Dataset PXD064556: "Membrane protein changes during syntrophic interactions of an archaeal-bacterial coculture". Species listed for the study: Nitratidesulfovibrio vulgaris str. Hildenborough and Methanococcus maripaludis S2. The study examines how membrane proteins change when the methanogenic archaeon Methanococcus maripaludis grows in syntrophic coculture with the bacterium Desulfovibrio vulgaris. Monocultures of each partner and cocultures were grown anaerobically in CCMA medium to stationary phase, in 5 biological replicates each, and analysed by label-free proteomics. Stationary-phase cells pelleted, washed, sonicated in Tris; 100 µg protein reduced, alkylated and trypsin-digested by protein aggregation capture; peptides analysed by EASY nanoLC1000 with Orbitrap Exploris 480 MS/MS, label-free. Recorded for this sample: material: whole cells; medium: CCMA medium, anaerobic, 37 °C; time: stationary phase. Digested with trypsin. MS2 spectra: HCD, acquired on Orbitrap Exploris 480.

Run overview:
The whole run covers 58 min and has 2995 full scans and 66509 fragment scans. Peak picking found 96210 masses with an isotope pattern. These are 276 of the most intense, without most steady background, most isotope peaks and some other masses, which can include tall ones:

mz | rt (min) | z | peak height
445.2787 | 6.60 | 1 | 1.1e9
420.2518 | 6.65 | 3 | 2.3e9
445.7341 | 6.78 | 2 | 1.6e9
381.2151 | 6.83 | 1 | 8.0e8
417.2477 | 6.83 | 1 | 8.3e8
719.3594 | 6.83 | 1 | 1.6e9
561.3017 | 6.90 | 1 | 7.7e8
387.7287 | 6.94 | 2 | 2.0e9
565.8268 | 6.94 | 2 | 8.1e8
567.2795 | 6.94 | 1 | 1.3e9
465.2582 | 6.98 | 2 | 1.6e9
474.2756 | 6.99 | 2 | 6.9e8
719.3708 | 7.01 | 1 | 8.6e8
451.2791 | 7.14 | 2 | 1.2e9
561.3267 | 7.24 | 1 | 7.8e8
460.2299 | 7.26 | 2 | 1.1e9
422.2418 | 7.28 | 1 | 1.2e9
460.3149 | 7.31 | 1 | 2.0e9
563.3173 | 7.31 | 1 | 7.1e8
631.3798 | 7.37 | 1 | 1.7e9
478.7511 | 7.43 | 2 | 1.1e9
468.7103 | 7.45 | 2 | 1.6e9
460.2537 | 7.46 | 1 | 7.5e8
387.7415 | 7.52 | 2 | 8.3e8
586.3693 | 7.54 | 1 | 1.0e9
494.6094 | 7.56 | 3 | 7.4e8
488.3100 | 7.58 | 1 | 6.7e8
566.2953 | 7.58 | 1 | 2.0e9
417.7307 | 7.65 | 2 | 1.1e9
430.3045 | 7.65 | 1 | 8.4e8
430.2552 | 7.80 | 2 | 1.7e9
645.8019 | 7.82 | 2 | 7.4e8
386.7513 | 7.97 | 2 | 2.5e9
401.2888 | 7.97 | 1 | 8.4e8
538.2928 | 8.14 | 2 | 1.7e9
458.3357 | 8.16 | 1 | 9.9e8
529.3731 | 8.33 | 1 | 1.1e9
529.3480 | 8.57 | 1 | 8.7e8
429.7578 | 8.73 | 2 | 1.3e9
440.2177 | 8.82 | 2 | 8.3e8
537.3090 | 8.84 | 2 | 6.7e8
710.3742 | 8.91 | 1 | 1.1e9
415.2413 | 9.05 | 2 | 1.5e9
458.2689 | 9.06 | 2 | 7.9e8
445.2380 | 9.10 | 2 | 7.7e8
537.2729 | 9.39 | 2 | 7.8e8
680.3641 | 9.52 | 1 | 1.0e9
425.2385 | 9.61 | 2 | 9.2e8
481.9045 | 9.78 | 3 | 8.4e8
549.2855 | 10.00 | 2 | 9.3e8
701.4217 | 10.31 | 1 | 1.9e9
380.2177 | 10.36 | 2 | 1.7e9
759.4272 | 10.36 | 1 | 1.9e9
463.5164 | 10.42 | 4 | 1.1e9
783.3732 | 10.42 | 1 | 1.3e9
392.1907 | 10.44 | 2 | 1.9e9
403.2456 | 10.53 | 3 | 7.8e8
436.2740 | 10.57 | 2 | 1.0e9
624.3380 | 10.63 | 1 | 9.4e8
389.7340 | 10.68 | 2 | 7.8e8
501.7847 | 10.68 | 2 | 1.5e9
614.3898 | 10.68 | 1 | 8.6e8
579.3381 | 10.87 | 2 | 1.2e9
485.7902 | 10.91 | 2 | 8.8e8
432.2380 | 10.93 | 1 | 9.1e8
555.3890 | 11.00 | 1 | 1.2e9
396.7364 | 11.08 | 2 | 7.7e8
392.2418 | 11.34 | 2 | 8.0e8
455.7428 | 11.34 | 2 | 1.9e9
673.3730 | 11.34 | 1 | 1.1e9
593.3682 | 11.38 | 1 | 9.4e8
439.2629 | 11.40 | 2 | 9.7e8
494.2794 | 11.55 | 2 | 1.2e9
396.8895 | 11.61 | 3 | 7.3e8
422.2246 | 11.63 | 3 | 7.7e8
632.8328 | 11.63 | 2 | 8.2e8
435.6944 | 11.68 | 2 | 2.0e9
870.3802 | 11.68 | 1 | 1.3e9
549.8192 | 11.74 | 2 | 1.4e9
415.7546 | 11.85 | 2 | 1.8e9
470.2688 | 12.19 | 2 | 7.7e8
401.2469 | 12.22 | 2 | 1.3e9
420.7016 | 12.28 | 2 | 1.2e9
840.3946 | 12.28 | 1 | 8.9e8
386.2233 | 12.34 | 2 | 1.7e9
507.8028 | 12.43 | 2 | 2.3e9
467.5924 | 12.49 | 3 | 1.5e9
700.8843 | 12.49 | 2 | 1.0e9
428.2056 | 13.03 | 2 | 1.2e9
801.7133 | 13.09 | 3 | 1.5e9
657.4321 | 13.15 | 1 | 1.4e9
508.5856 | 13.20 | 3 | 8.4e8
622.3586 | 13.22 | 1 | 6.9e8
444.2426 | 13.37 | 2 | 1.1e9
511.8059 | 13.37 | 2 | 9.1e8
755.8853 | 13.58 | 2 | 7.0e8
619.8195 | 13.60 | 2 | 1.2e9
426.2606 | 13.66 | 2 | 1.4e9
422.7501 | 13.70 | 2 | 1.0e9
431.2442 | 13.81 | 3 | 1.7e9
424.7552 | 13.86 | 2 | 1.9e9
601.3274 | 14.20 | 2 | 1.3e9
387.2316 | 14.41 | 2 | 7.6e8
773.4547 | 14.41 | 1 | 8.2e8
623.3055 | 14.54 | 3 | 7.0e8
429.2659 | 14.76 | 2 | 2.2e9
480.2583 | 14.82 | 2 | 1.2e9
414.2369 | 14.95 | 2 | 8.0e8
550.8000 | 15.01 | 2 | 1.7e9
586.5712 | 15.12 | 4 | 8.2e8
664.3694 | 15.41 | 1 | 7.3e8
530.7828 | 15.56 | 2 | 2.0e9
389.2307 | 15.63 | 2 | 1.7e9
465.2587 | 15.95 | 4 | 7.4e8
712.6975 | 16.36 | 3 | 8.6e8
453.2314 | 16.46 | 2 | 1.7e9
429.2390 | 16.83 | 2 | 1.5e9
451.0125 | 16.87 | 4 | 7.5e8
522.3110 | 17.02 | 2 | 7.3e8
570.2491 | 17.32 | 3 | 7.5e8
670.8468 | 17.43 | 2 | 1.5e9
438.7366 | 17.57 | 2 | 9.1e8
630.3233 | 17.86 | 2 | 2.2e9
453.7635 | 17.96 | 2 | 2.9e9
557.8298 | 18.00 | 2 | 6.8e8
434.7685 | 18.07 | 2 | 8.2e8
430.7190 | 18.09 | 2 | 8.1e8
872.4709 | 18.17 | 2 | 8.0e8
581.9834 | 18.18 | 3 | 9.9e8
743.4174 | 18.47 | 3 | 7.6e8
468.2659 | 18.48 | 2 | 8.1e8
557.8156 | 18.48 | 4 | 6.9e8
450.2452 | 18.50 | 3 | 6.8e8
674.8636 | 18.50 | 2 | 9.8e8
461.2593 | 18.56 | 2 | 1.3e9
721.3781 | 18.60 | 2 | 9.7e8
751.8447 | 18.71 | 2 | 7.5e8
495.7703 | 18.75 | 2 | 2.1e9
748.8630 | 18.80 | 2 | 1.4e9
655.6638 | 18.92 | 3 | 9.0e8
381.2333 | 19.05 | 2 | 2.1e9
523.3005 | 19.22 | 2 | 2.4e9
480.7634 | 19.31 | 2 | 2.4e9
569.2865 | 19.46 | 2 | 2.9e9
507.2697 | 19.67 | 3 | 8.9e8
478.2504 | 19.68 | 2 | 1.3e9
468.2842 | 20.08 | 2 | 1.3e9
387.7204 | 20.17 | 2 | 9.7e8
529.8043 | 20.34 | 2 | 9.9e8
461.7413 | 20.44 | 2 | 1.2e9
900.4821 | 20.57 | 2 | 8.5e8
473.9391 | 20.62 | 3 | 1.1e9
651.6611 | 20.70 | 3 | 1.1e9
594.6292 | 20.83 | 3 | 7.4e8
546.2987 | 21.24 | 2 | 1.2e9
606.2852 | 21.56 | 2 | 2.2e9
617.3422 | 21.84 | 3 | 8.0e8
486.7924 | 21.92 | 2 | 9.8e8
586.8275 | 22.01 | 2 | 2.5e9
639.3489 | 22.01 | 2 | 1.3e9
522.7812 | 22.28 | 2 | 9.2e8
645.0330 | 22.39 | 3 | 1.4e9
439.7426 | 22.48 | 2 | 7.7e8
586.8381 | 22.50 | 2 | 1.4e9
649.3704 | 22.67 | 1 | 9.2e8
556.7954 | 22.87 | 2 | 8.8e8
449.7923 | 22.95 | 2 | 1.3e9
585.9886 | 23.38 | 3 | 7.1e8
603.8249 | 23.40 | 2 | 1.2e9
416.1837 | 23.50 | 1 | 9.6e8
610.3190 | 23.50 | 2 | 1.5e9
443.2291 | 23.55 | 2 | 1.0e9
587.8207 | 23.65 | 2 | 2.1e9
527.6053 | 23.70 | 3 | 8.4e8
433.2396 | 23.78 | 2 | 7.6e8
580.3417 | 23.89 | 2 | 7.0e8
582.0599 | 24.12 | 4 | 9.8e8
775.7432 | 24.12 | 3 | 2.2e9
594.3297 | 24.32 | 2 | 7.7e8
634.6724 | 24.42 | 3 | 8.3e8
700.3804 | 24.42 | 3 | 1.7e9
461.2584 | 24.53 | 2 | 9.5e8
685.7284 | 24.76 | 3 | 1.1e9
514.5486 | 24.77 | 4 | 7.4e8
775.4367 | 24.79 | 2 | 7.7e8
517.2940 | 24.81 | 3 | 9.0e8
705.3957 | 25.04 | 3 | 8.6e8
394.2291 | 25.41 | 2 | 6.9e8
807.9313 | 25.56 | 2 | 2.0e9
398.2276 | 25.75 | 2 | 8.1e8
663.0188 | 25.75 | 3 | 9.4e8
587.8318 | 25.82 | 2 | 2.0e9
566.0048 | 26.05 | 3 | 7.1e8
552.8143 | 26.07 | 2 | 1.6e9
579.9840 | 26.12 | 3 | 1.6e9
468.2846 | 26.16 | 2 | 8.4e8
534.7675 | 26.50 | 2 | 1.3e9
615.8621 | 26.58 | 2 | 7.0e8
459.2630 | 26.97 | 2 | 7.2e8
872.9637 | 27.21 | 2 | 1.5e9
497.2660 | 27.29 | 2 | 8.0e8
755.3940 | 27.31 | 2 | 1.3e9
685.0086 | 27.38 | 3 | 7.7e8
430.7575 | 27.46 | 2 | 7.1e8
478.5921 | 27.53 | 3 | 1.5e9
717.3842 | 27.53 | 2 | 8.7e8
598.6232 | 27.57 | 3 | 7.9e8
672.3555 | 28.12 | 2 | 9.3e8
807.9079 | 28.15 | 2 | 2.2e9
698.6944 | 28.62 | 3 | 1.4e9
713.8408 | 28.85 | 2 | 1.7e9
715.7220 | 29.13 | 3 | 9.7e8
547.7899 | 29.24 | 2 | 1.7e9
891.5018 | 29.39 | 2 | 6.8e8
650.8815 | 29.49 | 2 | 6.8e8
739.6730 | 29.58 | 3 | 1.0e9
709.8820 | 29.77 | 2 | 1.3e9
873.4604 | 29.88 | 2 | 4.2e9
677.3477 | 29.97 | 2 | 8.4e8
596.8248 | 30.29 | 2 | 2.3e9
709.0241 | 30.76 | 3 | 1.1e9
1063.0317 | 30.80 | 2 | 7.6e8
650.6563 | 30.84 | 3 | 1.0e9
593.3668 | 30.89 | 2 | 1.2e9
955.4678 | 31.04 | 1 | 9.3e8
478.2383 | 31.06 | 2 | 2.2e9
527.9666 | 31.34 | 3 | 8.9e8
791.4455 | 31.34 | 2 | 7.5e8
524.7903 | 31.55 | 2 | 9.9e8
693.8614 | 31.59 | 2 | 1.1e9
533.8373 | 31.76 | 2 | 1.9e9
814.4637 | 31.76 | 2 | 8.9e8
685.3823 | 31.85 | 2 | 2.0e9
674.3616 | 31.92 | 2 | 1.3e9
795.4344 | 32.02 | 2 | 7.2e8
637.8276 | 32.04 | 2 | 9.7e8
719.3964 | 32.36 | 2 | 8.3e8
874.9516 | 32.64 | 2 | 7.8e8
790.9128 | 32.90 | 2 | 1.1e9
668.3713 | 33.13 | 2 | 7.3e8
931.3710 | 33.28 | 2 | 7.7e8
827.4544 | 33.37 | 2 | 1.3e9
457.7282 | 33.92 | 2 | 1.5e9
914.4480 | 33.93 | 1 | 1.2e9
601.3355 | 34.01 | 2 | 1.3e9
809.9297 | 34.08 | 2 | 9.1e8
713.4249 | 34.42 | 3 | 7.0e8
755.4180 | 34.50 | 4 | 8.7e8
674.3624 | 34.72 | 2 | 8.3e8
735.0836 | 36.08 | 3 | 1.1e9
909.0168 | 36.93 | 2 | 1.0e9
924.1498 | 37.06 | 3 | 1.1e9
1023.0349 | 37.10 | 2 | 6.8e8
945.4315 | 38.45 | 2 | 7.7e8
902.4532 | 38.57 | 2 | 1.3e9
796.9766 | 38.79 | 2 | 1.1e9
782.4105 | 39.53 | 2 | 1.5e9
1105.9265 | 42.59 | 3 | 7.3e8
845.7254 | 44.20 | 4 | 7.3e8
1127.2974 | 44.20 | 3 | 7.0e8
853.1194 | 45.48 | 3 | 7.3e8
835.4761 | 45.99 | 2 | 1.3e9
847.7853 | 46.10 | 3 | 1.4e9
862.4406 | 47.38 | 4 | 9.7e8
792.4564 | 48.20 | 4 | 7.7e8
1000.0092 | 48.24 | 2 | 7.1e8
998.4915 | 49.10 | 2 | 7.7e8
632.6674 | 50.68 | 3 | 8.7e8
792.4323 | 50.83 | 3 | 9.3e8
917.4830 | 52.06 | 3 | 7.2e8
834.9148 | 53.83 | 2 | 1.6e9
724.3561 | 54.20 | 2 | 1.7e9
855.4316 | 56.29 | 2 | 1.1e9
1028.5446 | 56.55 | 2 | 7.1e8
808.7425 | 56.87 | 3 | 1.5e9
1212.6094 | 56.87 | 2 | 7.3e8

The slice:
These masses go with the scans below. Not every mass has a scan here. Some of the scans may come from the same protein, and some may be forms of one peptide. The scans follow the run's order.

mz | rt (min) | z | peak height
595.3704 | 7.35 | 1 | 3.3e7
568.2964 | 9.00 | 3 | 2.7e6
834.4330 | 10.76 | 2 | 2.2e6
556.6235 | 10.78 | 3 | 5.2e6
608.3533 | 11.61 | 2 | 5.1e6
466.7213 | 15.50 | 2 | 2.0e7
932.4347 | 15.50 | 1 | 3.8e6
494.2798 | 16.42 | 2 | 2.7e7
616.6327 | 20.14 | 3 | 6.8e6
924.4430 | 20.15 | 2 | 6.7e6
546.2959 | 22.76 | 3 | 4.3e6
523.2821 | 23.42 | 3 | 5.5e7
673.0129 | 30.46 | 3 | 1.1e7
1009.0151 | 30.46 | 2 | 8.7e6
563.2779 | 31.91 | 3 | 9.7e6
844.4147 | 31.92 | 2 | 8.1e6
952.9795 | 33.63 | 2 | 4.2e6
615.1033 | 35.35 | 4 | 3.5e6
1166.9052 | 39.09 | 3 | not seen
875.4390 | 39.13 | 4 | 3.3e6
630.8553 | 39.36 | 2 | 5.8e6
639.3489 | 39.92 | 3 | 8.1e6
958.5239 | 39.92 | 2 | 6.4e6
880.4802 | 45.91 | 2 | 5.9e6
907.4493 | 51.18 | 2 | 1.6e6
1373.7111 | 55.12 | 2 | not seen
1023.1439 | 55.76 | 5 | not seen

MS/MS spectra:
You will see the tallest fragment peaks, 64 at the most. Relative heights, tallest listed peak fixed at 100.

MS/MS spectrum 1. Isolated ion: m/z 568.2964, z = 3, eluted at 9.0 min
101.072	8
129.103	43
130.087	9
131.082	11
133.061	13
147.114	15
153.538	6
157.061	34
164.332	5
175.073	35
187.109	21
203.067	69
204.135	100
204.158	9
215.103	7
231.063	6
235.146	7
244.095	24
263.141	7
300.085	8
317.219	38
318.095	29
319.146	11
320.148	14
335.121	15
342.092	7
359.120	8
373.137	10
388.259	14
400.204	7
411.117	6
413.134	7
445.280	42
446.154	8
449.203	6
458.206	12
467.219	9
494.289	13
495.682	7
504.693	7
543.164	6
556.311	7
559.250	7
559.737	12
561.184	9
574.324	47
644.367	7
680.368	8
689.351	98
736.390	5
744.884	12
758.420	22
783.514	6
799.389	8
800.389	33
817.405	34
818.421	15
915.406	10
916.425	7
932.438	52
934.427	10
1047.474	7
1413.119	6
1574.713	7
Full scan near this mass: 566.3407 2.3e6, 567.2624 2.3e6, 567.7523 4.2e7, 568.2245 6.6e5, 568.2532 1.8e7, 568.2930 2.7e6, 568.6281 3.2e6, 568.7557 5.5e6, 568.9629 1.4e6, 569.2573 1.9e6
Fragment matches: 129.103 y1-H2O; 130.087 y1-NH3; 147.114 y1; 187.109 a2; 215.103 b2; 494.289 y9++; 644.367 y6; 680.368 y12++; 744.884 y13++; 758.420 y7
Assignment: DVEKEDTKNGNVNLK - probable, 90%
From: TonB-dependent receptor protein:Formate dehydrogenase, subunit FdhD (MMP1233, Q6LXW3, Methanococcus maripaludis)
Looks chimeric with: SDDQDEGAIGK, charge 2, m/z 567.75; its peaks: 203.067 b2; 204.135 y2; 317.219 y3; 318.095 b3; 388.259 y4; 445.280 y5; 446.154 b4; 561.184 b5; 574.324 y6; 689.351 y7; 817.405 y8; 932.438 y9

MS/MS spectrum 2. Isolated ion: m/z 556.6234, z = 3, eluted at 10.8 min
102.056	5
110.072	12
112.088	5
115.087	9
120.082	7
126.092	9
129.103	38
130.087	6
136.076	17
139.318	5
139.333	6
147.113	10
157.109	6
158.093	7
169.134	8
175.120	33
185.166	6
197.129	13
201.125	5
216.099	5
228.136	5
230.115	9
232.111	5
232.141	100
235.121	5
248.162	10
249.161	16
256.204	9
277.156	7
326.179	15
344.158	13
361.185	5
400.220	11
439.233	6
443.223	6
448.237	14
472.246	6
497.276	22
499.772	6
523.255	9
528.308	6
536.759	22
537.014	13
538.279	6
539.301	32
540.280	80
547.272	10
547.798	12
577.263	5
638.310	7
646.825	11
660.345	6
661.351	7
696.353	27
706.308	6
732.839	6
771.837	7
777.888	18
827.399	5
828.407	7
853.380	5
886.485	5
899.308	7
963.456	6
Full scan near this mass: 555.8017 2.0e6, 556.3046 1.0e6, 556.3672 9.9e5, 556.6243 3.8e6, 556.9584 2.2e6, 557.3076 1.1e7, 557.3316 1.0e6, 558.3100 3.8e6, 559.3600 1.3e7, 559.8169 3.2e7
Fragment matches: 102.056 immonium E; 129.103 y1-H2O; 130.087 y1-NH3; 136.076 immonium Y; 147.113 y1; 248.162 y2; 249.161 a2; 277.156 b2; 472.246 b4-H2O; 638.310 y11-NH3++; 646.825 y11++; 696.353 y12++; 777.888 y13++; 963.456 y8
Assignment: IYVNSKDVEKEDTK - probable, 90%
From: TonB-dependent receptor protein:Formate dehydrogenase, subunit FdhD (MMP1233, Q6LXW3, Methanococcus maripaludis)

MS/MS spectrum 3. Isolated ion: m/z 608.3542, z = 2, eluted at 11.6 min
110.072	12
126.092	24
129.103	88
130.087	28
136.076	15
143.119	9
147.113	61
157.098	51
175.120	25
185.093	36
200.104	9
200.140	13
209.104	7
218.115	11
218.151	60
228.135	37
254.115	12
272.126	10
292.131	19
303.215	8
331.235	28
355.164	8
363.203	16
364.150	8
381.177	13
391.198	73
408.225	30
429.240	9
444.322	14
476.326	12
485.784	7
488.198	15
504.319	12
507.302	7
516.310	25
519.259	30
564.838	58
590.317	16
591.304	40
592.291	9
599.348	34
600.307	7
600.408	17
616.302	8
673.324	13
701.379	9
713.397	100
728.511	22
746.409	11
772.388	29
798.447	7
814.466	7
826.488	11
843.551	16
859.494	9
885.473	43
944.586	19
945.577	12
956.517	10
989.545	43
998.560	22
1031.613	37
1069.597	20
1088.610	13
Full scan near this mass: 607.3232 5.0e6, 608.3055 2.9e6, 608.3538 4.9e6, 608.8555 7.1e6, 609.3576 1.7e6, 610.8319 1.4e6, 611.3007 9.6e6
Fragment matches: 129.103 y1-H2O; 130.087 y1-NH3; 147.113 y1; 157.098 a2; 185.093 b2; 200.140 y2-H2O; 218.151 y2; 254.115 b3-H2O; 272.126 b3; 331.235 y3; 355.164 b4-H2O; 444.322 y4; 488.198 b5; 507.302 y10-H2O++; 516.310 y10++; 564.838 y11++; 599.348 parent-H2O++; 600.408 y6; 616.302 b6; 673.324 b7; 728.511 y7; 772.388 b8; 885.473 b9; 944.586 y9; 998.560 b10; 1031.613 y10; 1069.597 b11
Assignment: SPSTDKGVILAK - secure, 99%
From: TonB-dependent receptor protein:Formate dehydrogenase, subunit FdhD (MMP1233, Q6LXW3, Methanococcus maripaludis)

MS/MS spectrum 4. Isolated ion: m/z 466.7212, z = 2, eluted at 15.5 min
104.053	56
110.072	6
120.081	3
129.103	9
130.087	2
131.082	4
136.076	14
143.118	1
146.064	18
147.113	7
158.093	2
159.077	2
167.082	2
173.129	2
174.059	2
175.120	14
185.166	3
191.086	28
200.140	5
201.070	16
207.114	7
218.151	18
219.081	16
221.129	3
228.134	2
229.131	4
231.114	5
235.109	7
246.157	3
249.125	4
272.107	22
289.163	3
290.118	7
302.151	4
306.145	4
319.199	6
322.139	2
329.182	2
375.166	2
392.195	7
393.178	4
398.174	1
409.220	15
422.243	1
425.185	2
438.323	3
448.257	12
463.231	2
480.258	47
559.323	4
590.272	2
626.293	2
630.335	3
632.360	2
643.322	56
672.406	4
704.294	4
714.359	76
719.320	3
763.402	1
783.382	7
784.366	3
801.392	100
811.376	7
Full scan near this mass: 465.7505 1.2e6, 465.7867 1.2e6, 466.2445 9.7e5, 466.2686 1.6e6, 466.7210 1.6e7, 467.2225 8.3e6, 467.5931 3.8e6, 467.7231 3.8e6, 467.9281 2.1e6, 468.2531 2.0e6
Fragment matches: 104.053 immonium M; 131.082 int SA-CO; 136.076 immonium Y; 158.093 y1-NH3; 159.077 int SA; 175.120 y1; 191.086 a2; 201.070 b2-H2O; 207.114 int AY-CO; 219.081 b2; 229.131 y2-NH3; 235.109 int AY; 246.157 y2; 272.107 b3-H2O; 290.118 b3; 306.145 int AYA; 322.139 int SAY; 392.195 y3-NH3; 393.178 int SAYA; 398.174 int YAY; 409.220 y3; 463.231 y4-NH3; 480.258 y4; 626.293 y5-NH3; 643.322 y5; 714.359 y6; 783.382 y7-H2O; 784.366 y7-NH3; 801.392 y7
Assignment: MSAYAYAR - secure, 99%
From: DUF3298 domain-containing protein (DVU_2619, Q728I4, Nitratidesulfovibrio vulgaris)

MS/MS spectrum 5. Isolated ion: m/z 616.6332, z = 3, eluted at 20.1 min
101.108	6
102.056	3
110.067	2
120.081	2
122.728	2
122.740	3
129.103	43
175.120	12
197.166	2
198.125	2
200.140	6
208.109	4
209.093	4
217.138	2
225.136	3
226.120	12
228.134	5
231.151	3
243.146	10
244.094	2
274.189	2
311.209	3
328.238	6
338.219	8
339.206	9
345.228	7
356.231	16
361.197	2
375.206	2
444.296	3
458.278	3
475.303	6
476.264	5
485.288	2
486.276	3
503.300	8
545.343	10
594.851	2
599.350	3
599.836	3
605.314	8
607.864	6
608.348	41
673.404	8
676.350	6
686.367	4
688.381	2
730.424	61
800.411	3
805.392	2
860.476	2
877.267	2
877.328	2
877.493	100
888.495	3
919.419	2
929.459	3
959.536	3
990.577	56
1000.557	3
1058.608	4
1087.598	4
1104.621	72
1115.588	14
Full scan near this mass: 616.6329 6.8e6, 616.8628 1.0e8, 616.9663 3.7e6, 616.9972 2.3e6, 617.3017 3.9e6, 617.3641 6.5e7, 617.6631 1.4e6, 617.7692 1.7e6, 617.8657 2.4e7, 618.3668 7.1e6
Fragment matches: 102.056 immonium E; 120.081 immonium F; 175.120 y1; 274.189 y2; 345.228 y3; 361.197 b3; 476.264 y4; 605.314 y5; 676.350 y6; 686.367 b6; 800.411 b7; 805.392 y7; 919.419 y8; 929.459 b8
Assignment: GFRPVENENEAEMAVR - probable, 90%
From: Lipoprotein, putative (DVU_2630, Q728H3, Nitratidesulfovibrio vulgaris)
Looks chimeric with: KNIFGQTVAVR, charge 2, m/z 616.86; its peaks: 243.146 b2; 356.231 b3; 444.296 y4; 503.300 b4; 545.343 y5; 673.404 y6; 688.381 b6; 730.424 y7; 877.493 y8; 888.495 b8; 959.536 b9; 990.577 y9; 1058.608 b10; 1104.621 y10

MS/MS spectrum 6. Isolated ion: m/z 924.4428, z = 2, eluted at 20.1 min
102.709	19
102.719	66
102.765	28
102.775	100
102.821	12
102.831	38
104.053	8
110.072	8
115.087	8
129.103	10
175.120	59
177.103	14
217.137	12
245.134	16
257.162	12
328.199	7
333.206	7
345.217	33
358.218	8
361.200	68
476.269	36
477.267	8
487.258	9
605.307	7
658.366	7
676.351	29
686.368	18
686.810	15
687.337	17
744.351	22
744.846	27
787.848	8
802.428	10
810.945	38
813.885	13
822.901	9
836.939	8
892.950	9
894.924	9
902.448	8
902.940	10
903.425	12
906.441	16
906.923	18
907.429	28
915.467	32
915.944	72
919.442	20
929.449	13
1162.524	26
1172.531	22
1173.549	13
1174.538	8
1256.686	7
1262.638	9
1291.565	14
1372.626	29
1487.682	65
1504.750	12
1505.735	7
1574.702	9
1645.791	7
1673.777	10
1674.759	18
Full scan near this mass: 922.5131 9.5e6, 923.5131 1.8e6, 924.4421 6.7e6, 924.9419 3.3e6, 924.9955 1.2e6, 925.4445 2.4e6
Same neutral mass as scan 5, at another charge and at about the same time. The peaks in common include that scan's b3, b6, b8, y1, y4, y5 and y6.
Fragment matches: 104.053 immonium M; 175.120 y1; 177.103 a2; 257.162 y2-NH3; 328.199 y3-NH3; 333.206 a3; 361.200 b3; 476.269 y4; 605.307 y5; 676.351 y6; 686.368 b6; 686.810 b12++; 744.351 y13++; 787.848 b14++; 813.885 y14-NH3++; 915.944 parent-NH3++; 919.442 y8; 929.449 b8; 1162.524 y10; 1172.531 b10; 1291.565 y11; 1372.626 b12; 1487.682 y13; 1574.702 b14; 1673.777 b15
Assignment: GFRPVENENEAEMAVR - secure, 99%
From: Lipoprotein, putative (DVU_2630, Q728H3, Nitratidesulfovibrio vulgaris)

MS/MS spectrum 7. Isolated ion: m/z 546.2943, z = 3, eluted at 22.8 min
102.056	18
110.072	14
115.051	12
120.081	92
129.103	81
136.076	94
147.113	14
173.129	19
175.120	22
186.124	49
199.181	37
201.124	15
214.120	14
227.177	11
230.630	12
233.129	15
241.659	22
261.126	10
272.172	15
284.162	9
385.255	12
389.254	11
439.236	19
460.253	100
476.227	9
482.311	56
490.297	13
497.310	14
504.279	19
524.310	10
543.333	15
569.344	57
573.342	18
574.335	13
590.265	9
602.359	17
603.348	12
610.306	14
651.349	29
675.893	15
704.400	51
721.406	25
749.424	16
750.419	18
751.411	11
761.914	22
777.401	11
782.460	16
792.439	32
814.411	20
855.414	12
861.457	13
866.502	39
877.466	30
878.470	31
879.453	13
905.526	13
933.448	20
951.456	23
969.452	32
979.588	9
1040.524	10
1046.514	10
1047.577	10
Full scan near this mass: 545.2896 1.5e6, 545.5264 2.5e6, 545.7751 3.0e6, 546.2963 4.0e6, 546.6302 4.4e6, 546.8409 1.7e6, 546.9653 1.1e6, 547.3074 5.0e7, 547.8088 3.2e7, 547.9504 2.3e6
Fragment matches: 115.051 b2; 120.081 immonium F; 175.120 y1; 214.120 int GGV; 241.659 y4++; 272.172 y2; 284.162 int VSP; 385.255 y3; 476.227 b11-H2O++; 482.311 y4; 524.310 y11++; 569.344 y5; 590.265 b6; 602.359 y12++; 675.893 y13++; 704.400 y14++; 761.914 y15++; 782.460 y8; 855.414 b9; 951.456 b11-H2O; 969.452 b11
Assignment: GGDGFRPPAGGVSPLPR - secure, 99%
From: Hydrolase, putative (DVU_2975, Q726Y1, Nitratidesulfovibrio vulgaris)

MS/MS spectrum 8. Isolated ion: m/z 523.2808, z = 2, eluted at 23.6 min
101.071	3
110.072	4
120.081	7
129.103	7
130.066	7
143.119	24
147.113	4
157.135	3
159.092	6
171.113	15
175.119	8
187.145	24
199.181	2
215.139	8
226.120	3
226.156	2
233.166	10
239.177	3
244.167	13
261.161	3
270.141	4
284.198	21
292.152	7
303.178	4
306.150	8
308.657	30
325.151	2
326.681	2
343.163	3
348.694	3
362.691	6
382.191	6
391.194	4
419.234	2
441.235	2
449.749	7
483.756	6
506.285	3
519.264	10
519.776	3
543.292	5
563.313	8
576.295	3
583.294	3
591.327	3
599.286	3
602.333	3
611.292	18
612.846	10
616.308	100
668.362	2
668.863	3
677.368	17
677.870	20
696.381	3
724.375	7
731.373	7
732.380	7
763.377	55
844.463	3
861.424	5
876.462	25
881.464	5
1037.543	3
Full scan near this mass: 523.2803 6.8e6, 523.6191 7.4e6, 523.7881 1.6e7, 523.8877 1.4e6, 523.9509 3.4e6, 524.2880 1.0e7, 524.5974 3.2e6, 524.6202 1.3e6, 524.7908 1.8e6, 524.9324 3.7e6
Fragment matches: 101.071 immonium Q; 157.135 a2; 159.092 immonium W; 175.119 y1; 303.178 y2; 576.295 y4; 732.380 y6; 861.424 y7
Assignment: ALEGVWSQR - probable, 90%
From: Hydrolase, putative (DVU_2975, Q726Y1, Nitratidesulfovibrio vulgaris)

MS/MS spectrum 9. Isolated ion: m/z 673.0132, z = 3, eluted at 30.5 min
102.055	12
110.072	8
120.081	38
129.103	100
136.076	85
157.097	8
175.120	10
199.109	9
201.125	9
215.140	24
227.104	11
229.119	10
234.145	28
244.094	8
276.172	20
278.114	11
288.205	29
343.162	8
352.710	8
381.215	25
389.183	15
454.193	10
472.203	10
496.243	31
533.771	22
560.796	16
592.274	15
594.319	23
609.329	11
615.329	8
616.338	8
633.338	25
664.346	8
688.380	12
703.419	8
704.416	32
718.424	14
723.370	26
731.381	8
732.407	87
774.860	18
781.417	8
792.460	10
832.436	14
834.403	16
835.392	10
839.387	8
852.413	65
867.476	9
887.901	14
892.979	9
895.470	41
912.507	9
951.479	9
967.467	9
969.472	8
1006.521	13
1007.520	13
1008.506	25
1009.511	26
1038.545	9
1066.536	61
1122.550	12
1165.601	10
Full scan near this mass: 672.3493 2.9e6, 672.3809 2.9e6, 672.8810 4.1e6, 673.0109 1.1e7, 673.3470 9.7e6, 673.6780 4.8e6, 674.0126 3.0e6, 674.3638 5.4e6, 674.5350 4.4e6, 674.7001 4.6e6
Fragment matches: 102.055 immonium E; 120.081 immonium F; 129.103 int GV-CO; 136.076 immonium Y; 157.097 int GV; 201.125 a2; 229.119 b2; 234.145 y2; 244.094 int EN; 276.172 int FK; 278.114 int YN; 343.162 int VEN; 381.215 y3; 472.203 int ENID; 496.243 y4; 533.771 b9++; 609.329 y5; 615.329 b5-H2O; 633.338 b5; 704.416 a6; 723.370 y6; 732.407 b6; 834.403 y7-H2O; 835.392 y7-NH3; 852.413 y7; 867.476 a7; 895.470 b7; 951.479 y8; 1008.506 y9; 1009.511 b8; 1038.545 a9; 1066.536 b9; 1122.550 y10; 1165.601 b10
Assignment: IDRFTVYNGVENIDFKS - secure, 99%
From: TonB-dependent receptor protein:Formate dehydrogenase, subunit FdhD (MMP1233, Q6LXW3, Methanococcus maripaludis)

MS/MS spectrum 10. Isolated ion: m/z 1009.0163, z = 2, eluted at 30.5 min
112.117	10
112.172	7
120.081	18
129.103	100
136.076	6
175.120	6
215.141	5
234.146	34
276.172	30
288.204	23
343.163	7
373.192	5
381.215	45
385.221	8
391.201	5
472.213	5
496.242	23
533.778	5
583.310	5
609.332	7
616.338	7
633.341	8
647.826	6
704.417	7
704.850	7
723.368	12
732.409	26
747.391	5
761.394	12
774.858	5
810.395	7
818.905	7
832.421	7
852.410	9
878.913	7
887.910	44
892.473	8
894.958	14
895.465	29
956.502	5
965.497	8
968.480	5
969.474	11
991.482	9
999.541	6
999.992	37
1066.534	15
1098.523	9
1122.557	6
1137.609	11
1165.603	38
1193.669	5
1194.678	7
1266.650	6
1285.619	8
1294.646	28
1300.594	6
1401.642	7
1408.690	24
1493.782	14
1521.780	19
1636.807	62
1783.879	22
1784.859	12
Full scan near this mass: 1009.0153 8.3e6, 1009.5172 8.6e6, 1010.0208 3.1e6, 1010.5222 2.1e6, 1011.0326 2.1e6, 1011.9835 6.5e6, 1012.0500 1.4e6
Same neutral mass as scan 9, in a different charge state and at about the same time. The peaks in common include that scan's b10, y2, y3, y4, y5, y6, y7 and y10.
Fragment matches: 120.081 immonium F; 136.076 immonium Y; 234.146 y2; 276.172 int FK; 343.163 int VEN; 381.215 y3; 385.221 b3; 391.201 int DFK; 496.242 y4; 533.778 b9++; 583.310 b10++; 609.332 y5; 633.341 b5; 647.826 b11++; 704.417 a6; 704.850 b12++; 723.368 y6; 732.409 b6; 761.394 b13++; 810.395 b14-NH3++; 818.905 b14++; 852.410 y7; 894.958 y15++; 895.465 b7; 956.502 b16++; 991.482 y9-NH3; 999.992 parent-H2O++; 1066.534 b9; 1122.557 y10; 1137.609 a10; 1165.603 b10; 1266.650 a11; 1285.619 y11; 1294.646 b11; 1408.690 b12; 1493.782 a13; 1521.780 b13; 1636.807 b14; 1783.879 b15
Assignment: IDRFTVYNGVENIDFKS - secure, 99%
From: TonB-dependent receptor protein:Formate dehydrogenase, subunit FdhD (MMP1233, Q6LXW3, Methanococcus maripaludis)

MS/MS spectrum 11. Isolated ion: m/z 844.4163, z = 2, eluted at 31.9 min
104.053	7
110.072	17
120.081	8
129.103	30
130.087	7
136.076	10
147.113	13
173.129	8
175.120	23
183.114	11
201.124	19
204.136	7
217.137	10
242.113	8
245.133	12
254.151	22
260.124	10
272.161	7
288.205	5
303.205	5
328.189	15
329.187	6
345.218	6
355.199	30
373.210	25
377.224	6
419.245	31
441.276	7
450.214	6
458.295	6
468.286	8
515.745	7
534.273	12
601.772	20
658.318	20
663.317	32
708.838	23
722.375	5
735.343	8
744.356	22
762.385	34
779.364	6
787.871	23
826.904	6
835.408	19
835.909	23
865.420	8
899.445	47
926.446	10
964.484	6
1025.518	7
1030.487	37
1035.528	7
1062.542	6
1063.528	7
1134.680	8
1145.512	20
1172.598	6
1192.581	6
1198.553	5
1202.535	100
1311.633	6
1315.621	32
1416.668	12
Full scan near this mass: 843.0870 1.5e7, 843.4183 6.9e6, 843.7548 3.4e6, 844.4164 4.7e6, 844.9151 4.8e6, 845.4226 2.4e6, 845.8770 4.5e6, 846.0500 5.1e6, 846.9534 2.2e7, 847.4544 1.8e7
Fragment matches: 104.053 immonium M; 110.072 immonium H; 173.129 a2; 175.120 y1; 183.114 b2-H2O; 201.124 b2; 217.137 int ML-CO; 242.113 int SAT-H2O; 245.133 int ML; 254.151 b3-H2O; 260.124 int SAT; 272.161 b3; 288.205 y2; 355.199 b4-H2O; 373.210 b4; 419.245 y3; 468.286 b5-H2O; 515.745 y8++; 534.273 y4; 601.772 y10++; 658.318 y11++; 663.317 y5; 708.838 y12++; 744.356 y13++; 762.385 y6; 779.364 y14-NH3++; 787.871 y14++; 835.408 parent-H2O++; 835.909 parent-NH3++; 899.445 y7; 926.446 b9; 1025.518 b10; 1030.487 y8; 1145.512 y9; 1202.535 y10; 1315.621 y11; 1416.668 y12
Assignment: LSATLGDMHVEDMLR - secure, 99%
From: DUF3298 domain-containing protein (DVU_2619, Q728I4, Nitratidesulfovibrio vulgaris)

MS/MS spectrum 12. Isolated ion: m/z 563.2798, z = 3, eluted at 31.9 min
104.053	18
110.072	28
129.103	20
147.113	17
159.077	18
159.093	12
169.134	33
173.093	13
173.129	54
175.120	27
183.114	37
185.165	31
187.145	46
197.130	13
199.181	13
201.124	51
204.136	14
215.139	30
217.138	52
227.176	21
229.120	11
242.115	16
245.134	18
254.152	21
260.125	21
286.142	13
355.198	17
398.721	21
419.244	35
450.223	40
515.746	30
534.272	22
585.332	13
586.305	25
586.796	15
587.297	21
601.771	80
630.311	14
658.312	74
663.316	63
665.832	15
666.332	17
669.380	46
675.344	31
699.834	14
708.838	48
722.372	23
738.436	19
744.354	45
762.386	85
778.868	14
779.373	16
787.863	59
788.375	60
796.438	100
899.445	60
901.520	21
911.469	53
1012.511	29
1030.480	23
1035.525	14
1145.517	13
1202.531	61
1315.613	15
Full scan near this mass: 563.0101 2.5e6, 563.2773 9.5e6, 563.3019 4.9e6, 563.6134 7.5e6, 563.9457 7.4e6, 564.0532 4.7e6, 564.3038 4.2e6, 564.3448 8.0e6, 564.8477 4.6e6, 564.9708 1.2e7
Same neutral mass as scan 11, at another charge and at about the same time. The peaks in common include scan 11's y9, y10, y10++, y11, y11++, y12++, y13++ and y14++.
Fragment matches: 104.053 immonium M; 110.072 immonium H; 159.077 int SA; 173.093 int AT; 173.129 a2; 175.120 y1; 183.114 b2-H2O; 187.145 int TL-CO; 197.130 int TL-H2O; 201.124 b2; 215.139 int TL; 217.138 int ML-CO; 229.120 int VE; 242.115 int SAT-H2O; 245.134 int ML; 254.152 b3-H2O; 260.125 int SAT; 286.142 int LGD; 355.198 b4-H2O; 419.244 y3; 450.223 y7++; 515.746 y8++; 534.272 y4; 601.771 y10++; 658.312 y11++; 663.316 y5; 699.834 y12-H2O++; 708.838 y12++; 744.354 y13++; 762.386 y6; 778.868 y14-H2O++; 779.373 y14-H2O++ isotope; 787.863 y14++; 899.445 y7; 1030.480 y8; 1145.517 y9; 1202.531 y10; 1315.613 y11
Assignment: LSATLGDMHVEDMLR - secure, 99%
From: DUF3298 domain-containing protein (DVU_2619, Q728I4, Nitratidesulfovibrio vulgaris)

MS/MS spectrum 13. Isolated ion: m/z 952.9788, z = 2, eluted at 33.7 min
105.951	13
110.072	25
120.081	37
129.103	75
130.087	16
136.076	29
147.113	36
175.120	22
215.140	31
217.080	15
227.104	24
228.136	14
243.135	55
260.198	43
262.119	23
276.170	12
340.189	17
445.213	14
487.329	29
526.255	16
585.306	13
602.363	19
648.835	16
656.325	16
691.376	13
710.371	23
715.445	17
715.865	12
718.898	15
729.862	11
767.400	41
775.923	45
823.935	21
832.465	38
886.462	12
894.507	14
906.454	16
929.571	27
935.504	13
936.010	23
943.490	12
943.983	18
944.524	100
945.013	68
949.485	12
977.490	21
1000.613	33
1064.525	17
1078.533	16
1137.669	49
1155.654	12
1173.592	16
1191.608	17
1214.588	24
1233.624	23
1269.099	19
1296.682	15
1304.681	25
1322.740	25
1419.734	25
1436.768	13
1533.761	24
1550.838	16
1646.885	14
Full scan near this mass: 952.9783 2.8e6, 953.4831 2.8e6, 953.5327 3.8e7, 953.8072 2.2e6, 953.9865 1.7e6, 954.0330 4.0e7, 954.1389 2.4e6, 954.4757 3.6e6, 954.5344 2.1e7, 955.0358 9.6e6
Fragment matches: nothing assigned
Assignment: none found
Some peaks fit a peptide that may have been co-isolated: ELINNGQHATLLDNILK, charge 2, m/z 953.53; its peaks: 147.113 y1; 243.135 b2; 260.198 y2; 929.571 y8; 1078.533 b10; 1137.669 y10; 1191.608 b11; 1322.740 y12; 1533.761 b14; 1550.838 y14

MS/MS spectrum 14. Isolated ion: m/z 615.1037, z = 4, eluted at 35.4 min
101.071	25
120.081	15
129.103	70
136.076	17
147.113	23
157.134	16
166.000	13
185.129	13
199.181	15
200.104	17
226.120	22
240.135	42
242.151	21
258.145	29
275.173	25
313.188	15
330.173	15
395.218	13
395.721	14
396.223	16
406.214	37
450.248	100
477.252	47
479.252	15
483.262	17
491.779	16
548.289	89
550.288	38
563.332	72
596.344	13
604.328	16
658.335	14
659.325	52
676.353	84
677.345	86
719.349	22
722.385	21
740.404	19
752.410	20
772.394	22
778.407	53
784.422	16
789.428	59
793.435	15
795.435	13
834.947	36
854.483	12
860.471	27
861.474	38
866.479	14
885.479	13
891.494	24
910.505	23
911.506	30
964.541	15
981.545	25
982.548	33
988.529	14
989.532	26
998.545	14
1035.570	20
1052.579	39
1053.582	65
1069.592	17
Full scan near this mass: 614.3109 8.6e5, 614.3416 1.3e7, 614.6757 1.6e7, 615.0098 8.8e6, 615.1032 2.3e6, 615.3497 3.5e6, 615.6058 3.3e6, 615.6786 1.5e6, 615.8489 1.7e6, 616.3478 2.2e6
Compared with scan 3, this peptide measures about 1241.69 Da heavier. The peaks in common include that scan's b8, b9, b10 and b11.
Fragment matches: 120.081 immonium F; 450.248 y4; 563.332 y5; 772.394 b8; 778.407 b15++; 834.947 b16++; 885.479 b9; 891.494 b17++; 981.545 b10-NH3; 998.545 b10; 1052.579 b11-NH3; 1069.592 b11
Assignment: SPSTDKGVILAKENDILLIGFAR - probable, 90%
From: TonB-dependent receptor protein:Formate dehydrogenase, subunit FdhD (MMP1233, Q6LXW3, Methanococcus maripaludis)
Looks chimeric with: EKPQLGSLGAALQAAMQK, charge 3, m/z 614.34; its peaks: 147.113 y1; 258.145 b2; 275.173 y2; 406.214 y3; 477.252 y4; 483.262 b4; 548.289 y5; 596.344 b5; 789.428 y7; 860.471 y8; 910.505 b9; 988.529 y10

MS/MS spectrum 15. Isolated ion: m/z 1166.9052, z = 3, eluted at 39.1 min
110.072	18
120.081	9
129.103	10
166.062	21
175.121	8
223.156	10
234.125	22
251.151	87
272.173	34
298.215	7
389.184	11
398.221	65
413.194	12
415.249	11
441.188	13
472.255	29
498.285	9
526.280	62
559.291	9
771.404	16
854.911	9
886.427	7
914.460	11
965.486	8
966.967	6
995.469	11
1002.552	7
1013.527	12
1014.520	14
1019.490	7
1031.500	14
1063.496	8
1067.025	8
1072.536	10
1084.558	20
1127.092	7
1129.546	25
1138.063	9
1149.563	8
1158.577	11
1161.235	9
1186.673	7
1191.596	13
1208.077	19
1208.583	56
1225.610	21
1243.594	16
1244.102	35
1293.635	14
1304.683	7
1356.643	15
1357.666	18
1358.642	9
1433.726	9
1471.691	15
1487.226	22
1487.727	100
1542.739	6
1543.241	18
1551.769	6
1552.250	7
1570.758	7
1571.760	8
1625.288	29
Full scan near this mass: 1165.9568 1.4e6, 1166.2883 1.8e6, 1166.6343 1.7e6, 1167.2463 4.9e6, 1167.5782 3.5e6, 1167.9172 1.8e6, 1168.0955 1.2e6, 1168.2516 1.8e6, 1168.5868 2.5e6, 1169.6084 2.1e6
Fragment matches: 110.072 immonium H; 120.081 immonium F; 175.121 y1; 223.156 a2; 251.151 b2; 272.173 y2; 389.184 int QPY; 398.221 b3; 413.194 int HFQ; 472.255 y4; 498.285 a4; 526.280 b4; 559.291 int PYQVA; 771.404 y7; 886.427 y8; 914.460 b7; 966.967 y17++; 995.469 y18++; 1013.527 b8; 1014.520 b18++; 1084.558 b9; 1161.235 parent-NH3+++; 1208.077 y22++; 1208.583 y11-NH3; 1225.610 y11; 1243.594 y23++; 1244.102 y23++ isotope; 1356.643 y12; 1471.691 y13; 1487.226 y27++; 1542.739 y28-NH3++; 1543.241 y28-NH3++ isotope; 1570.758 y14; 1571.760 y14 isotope
Assignment: IHFQPYQVAPWAAGPQHVDMPLEDLADAEPR - secure, 99%
From: DUF3298 domain-containing protein (DVU_2619, Q728I4, Nitratidesulfovibrio vulgaris)

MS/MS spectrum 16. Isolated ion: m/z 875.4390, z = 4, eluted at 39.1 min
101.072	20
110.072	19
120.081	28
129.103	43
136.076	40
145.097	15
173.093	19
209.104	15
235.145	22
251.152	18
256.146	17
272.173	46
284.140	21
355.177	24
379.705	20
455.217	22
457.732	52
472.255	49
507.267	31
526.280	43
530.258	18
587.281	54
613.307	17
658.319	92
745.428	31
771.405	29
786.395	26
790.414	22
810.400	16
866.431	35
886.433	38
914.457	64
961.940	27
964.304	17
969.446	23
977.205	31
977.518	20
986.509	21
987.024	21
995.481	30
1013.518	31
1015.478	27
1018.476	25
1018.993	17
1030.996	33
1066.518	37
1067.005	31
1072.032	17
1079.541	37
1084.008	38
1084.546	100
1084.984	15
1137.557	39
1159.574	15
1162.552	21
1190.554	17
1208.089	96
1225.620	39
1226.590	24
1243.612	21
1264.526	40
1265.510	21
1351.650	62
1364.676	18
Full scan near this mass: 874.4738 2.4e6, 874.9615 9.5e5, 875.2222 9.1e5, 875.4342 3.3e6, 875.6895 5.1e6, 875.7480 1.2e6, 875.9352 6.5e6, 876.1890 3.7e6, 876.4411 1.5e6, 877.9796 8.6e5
Same neutral mass as scan 15, in a different charge state and at about the same time. Recurring here: that scan's y2, y4, y7, y8, y11, y18++, y22++ and y23++.
Fragment matches: 101.072 immonium Q; 110.072 immonium H; 120.081 immonium F; 136.076 immonium Y; 251.152 b2; 256.146 int PW-CO; 272.173 y2; 284.140 int PW; 355.177 int APW; 455.217 int PLED; 457.732 b7++; 472.255 y4; 507.267 b8++; 526.280 b4; 587.281 y5; 613.307 y11++; 658.319 y6; 771.405 y7; 786.395 b6; 886.433 y8; 914.457 b7; 995.481 y18++; 1013.518 b8; 1015.478 y9; 1030.996 y19++; 1066.518 y20++; 1072.032 b19++; 1137.557 b20++; 1208.089 y22++; 1225.620 y11; 1243.612 y23++
Assignment: IHFQPYQVAPWAAGPQHVDMPLEDLADAEPR - probable, 90%
From: DUF3298 domain-containing protein (DVU_2619, Q728I4, Nitratidesulfovibrio vulgaris)

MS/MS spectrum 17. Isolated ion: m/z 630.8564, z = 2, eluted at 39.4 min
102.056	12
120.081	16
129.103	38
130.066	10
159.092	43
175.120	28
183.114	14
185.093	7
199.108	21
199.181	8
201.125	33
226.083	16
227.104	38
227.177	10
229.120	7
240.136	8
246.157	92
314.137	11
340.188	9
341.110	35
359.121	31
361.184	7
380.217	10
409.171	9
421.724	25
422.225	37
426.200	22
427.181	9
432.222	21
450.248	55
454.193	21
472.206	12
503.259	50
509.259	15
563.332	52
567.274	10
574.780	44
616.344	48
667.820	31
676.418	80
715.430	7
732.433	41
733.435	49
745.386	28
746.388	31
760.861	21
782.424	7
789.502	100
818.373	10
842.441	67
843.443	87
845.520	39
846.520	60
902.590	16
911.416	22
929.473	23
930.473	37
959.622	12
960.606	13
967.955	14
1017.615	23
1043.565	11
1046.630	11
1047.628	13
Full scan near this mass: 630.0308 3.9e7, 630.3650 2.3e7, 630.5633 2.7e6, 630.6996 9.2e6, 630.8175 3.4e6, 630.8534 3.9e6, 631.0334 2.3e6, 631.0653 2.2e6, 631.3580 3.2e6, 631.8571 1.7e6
Fragment matches: 102.056 a1; 120.081 immonium F; 175.120 y1; 226.083 b2-H2O; 246.157 y2; 341.110 b3-H2O; 359.121 b3; 450.248 y4; 454.193 b4-H2O; 472.206 b4; 563.332 y5; 567.274 b5-H2O; 676.418 y6; 789.502 y7; 902.590 y8; 1017.615 y9
Assignment: ENDILLIGFAR - secure, 99%
From: TonB-dependent receptor protein:Formate dehydrogenase, subunit FdhD (MMP1233, Q6LXW3, Methanococcus maripaludis)

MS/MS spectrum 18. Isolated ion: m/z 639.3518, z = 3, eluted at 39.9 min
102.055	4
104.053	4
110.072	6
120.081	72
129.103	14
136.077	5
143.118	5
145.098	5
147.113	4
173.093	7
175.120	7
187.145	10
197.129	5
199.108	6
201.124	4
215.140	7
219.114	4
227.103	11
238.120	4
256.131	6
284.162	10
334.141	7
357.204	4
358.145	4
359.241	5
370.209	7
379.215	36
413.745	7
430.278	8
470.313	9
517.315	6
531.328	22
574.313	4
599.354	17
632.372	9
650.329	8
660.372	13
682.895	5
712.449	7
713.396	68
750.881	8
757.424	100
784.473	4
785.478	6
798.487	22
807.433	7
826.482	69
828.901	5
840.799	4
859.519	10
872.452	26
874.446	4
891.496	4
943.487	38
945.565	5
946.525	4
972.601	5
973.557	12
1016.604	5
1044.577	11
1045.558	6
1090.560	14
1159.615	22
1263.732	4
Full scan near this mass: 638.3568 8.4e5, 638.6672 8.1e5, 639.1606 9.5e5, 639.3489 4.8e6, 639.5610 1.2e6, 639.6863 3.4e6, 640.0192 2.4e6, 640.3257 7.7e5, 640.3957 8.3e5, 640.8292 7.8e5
Fragment matches: 102.055 immonium E; 120.081 immonium F; 175.120 y1; 199.108 int PE-CO; 201.124 int LS; 219.114 int FA; 227.103 int PE; 334.141 int FAD; 357.204 b6++; 359.241 y3; 370.209 y7-H2O++; 379.215 y7++; 413.745 b7++; 430.278 y4; 470.313 b4; 531.328 y5; 599.354 b5; 660.372 y6; 713.396 b6; 757.424 y7; 798.487 a7; 826.482 b7; 872.452 y8; 943.487 y9; 973.557 b8; 1044.577 b9; 1090.560 y10; 1159.615 b10
Assignment: RLSLENLFADPETALAR - secure, 99%
From: DUF3298 domain-containing protein (DVU_2619, Q728I4, Nitratidesulfovibrio vulgaris)
Looks chimeric with: ATTILTAVADDVKAEDIVTPGHIFPLRAQK, charge 5, m/z 638.96; its peaks: 147.113 y1; 173.093 b2; 712.449 y6; 859.519 y7; 972.601 y8; 1263.732 y11

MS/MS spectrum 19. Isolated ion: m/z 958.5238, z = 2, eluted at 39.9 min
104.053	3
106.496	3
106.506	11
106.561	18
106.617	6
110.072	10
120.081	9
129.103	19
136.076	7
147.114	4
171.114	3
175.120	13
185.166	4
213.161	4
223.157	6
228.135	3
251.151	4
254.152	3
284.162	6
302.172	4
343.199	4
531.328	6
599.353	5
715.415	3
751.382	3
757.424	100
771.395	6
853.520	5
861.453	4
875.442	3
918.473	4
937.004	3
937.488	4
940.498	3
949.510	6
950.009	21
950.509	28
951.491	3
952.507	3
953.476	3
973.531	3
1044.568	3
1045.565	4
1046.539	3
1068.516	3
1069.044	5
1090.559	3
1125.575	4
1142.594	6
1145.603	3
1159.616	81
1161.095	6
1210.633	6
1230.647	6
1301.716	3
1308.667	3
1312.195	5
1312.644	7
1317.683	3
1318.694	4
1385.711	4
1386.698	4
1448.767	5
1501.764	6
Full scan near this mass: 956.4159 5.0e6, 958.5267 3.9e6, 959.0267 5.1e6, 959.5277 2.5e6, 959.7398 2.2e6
Same neutral mass as scan 18, at another charge and at about the same time. The peaks in common include that scan's b5, b10, y1, y5, y7 and y10.
Fragment matches: 120.081 immonium F; 175.120 y1; 228.135 int NL; 531.328 y5; 599.353 b5; 757.424 y7; 949.510 parent-H2O++; 950.009 parent-NH3++; 950.509 parent-NH3++ isotope; 1090.559 y10; 1142.594 b10-NH3; 1159.616 b10; 1317.683 y12; 1318.694 y12 isotope; 1385.711 b12
Assignment: RLSLENLFADPETALAR - probable, 90%
From: DUF3298 domain-containing protein (DVU_2619, Q728I4, Nitratidesulfovibrio vulgaris)

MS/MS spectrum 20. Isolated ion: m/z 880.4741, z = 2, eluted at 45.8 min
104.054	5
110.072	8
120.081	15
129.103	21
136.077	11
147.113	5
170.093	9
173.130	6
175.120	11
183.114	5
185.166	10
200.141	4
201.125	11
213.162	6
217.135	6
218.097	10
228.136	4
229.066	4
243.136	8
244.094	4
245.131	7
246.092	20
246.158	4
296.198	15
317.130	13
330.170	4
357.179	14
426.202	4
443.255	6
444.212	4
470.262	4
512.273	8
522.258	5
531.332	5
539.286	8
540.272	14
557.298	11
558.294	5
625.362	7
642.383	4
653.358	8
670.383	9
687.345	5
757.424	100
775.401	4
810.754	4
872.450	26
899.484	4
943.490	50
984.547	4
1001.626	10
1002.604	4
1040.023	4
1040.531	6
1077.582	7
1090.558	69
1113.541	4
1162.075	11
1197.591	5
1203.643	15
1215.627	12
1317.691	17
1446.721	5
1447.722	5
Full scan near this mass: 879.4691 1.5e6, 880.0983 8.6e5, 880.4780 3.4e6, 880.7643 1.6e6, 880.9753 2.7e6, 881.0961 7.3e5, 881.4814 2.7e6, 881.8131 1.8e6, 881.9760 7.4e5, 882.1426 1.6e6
Compared with scan 19, this peptide measures about 156.10 Da lighter. Recurring here: scan 19's y1, y5, y7, y10 and y12. Shifted by that mass: that scan's b5 to 443.255 (b4 here).
Fragment matches: 120.081 immonium F; 173.130 a2; 175.120 y1; 183.114 b2-H2O; 200.141 int NL-CO; 201.125 b2; 228.136 int NL; 243.136 int LE; 244.094 int EN; 246.158 y2; 296.198 b3-H2O; 330.170 int SLE; 357.179 int LEN; 443.255 b4; 444.212 int SLEN; 470.262 int LENL; 512.273 int PETAL; 531.332 y5; 539.286 b5-H2O; 540.272 b5-NH3; 557.298 b5; 642.383 a6; 653.358 b6-NH3; 670.383 b6; 757.424 y7; 872.450 y8; 943.490 y9; 1090.558 y10; 1203.643 y11; 1317.691 y12; 1446.721 y13; 1447.722 y13 isotope
Assignment: LSLENLFADPETALAR - secure, 99%
From: DUF3298 domain-containing protein (DVU_2619, Q728I4, Nitratidesulfovibrio vulgaris)

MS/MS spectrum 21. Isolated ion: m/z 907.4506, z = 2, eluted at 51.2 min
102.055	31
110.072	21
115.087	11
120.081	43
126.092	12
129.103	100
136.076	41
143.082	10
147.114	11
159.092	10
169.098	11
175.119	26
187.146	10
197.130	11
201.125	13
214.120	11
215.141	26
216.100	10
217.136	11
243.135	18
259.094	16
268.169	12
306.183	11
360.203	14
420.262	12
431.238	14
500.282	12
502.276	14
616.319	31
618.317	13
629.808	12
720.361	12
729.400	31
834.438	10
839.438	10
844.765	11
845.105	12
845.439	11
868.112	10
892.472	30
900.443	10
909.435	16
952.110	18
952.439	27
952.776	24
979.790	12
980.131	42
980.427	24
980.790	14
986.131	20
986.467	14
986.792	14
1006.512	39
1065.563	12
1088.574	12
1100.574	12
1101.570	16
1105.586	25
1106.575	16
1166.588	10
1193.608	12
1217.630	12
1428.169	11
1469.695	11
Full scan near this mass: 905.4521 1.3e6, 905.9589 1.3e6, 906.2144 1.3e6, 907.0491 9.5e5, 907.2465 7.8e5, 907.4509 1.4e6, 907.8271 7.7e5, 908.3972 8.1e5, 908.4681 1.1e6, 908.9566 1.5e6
Fragment matches: nothing assigned
Assignment: none found

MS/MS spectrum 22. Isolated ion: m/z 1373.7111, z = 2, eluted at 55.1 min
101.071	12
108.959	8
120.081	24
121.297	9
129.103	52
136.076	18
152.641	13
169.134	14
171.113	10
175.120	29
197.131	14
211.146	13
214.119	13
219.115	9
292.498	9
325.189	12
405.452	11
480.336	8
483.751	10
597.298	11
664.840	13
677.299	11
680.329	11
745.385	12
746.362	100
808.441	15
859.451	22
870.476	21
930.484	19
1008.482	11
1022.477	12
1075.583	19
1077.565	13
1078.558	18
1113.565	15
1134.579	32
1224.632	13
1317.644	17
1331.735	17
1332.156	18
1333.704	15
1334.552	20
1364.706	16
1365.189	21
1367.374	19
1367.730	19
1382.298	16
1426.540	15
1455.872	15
Fragment matches: nothing assigned
Assignment: no reliable match

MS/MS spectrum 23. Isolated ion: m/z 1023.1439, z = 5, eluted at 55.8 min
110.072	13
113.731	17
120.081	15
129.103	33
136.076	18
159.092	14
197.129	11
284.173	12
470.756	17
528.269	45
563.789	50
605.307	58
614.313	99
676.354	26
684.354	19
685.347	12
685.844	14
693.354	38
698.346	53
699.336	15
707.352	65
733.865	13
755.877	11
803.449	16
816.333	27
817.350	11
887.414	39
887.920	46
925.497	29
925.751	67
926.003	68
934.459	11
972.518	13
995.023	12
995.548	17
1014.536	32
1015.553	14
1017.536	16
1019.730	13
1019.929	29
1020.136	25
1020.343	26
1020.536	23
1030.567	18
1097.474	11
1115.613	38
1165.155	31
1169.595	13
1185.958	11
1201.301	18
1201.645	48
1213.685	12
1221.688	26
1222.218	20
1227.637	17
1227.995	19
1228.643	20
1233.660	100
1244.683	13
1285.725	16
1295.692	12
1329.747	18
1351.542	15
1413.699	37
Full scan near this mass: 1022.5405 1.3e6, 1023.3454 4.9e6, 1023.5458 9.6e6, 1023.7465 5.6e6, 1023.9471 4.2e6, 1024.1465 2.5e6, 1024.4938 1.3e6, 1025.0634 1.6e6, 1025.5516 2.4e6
Fragment matches: nothing assigned
Assignment: none found

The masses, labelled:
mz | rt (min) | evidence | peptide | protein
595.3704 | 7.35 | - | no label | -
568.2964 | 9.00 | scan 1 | DVEKEDTKNGNVNLK | TonB-dependent receptor protein:Formate dehydrogenase, subunit FdhD (Q6LXW3)
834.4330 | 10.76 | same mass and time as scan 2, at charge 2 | IYVNSKDVEKEDTK | TonB-dependent receptor protein:Formate dehydrogenase, subunit FdhD (Q6LXW3)
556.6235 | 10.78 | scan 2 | IYVNSKDVEKEDTK | TonB-dependent receptor protein:Formate dehydrogenase, subunit FdhD (Q6LXW3)
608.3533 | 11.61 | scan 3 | SPSTDKGVILAK | TonB-dependent receptor protein:Formate dehydrogenase, subunit FdhD (Q6LXW3)
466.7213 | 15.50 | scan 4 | MSAYAYAR | DUF3298 domain-containing protein (Q728I4)
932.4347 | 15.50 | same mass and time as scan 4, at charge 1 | MSAYAYAR | DUF3298 domain-containing protein (Q728I4)
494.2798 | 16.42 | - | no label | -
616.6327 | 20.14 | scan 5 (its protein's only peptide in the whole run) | GFRPVENENEAEMAVR | Lipoprotein, putative (Q728H3) (rests on one peptide)
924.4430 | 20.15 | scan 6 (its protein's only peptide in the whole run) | GFRPVENENEAEMAVR | Lipoprotein, putative (Q728H3) (rests on one peptide)
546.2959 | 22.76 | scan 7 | GGDGFRPPAGGVSPLPR | Hydrolase, putative (Q726Y1)
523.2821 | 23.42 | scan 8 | ALEGVWSQR | Hydrolase, putative (Q726Y1)
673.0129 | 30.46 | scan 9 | IDRFTVYNGVENIDFKS | TonB-dependent receptor protein:Formate dehydrogenase, subunit FdhD (Q6LXW3)
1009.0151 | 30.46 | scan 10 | IDRFTVYNGVENIDFKS | TonB-dependent receptor protein:Formate dehydrogenase, subunit FdhD (Q6LXW3)
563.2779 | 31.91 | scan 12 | LSATLGDMHVEDMLR | DUF3298 domain-containing protein (Q728I4)
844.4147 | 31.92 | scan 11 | LSATLGDMHVEDMLR | DUF3298 domain-containing protein (Q728I4)
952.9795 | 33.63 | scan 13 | no label | -
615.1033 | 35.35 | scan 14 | SPSTDKGVILAKENDILLIGFAR | TonB-dependent receptor protein:Formate dehydrogenase, subunit FdhD (Q6LXW3)
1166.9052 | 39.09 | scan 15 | IHFQPYQVAPWAAGPQHVDMPLEDLADAEPR | DUF3298 domain-containing protein (Q728I4)
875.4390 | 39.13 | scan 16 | IHFQPYQVAPWAAGPQHVDMPLEDLADAEPR | DUF3298 domain-containing protein (Q728I4)
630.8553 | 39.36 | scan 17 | ENDILLIGFAR | TonB-dependent receptor protein:Formate dehydrogenase, subunit FdhD (Q6LXW3)
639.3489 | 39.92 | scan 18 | RLSLENLFADPETALAR | DUF3298 domain-containing protein (Q728I4)
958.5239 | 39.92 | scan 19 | RLSLENLFADPETALAR | DUF3298 domain-containing protein (Q728I4)
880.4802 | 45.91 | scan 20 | LSLENLFADPETALAR | DUF3298 domain-containing protein (Q728I4)
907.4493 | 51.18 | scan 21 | no label | -
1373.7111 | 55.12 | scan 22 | no label | -
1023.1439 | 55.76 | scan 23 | no label | -

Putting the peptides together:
- Scans 1, 2, 3, 9, 10, 14 and 17: 6 peptides of TonB-dependent receptor protein:Formate dehydrogenase, subunit FdhD (MMP1233, Q6LXW3, Methanococcus maripaludis). These scans cover residues 88-108 and 202-241 of its 241 residues.
- Scans 4, 11, 12, 15, 16, 18, 19 and 20: 5 peptides of DUF3298 domain-containing protein (DVU_2619, Q728I4, Nitratidesulfovibrio vulgaris). These scans cover residues 145-184 and 206-236 of its 242 residues.
- Scans 7 and 8: 2 peptides of Hydrolase, putative (DVU_2975, Q726Y1, Nitratidesulfovibrio vulgaris). These scans cover residues 176-184 and 328-344 of its 346 residues.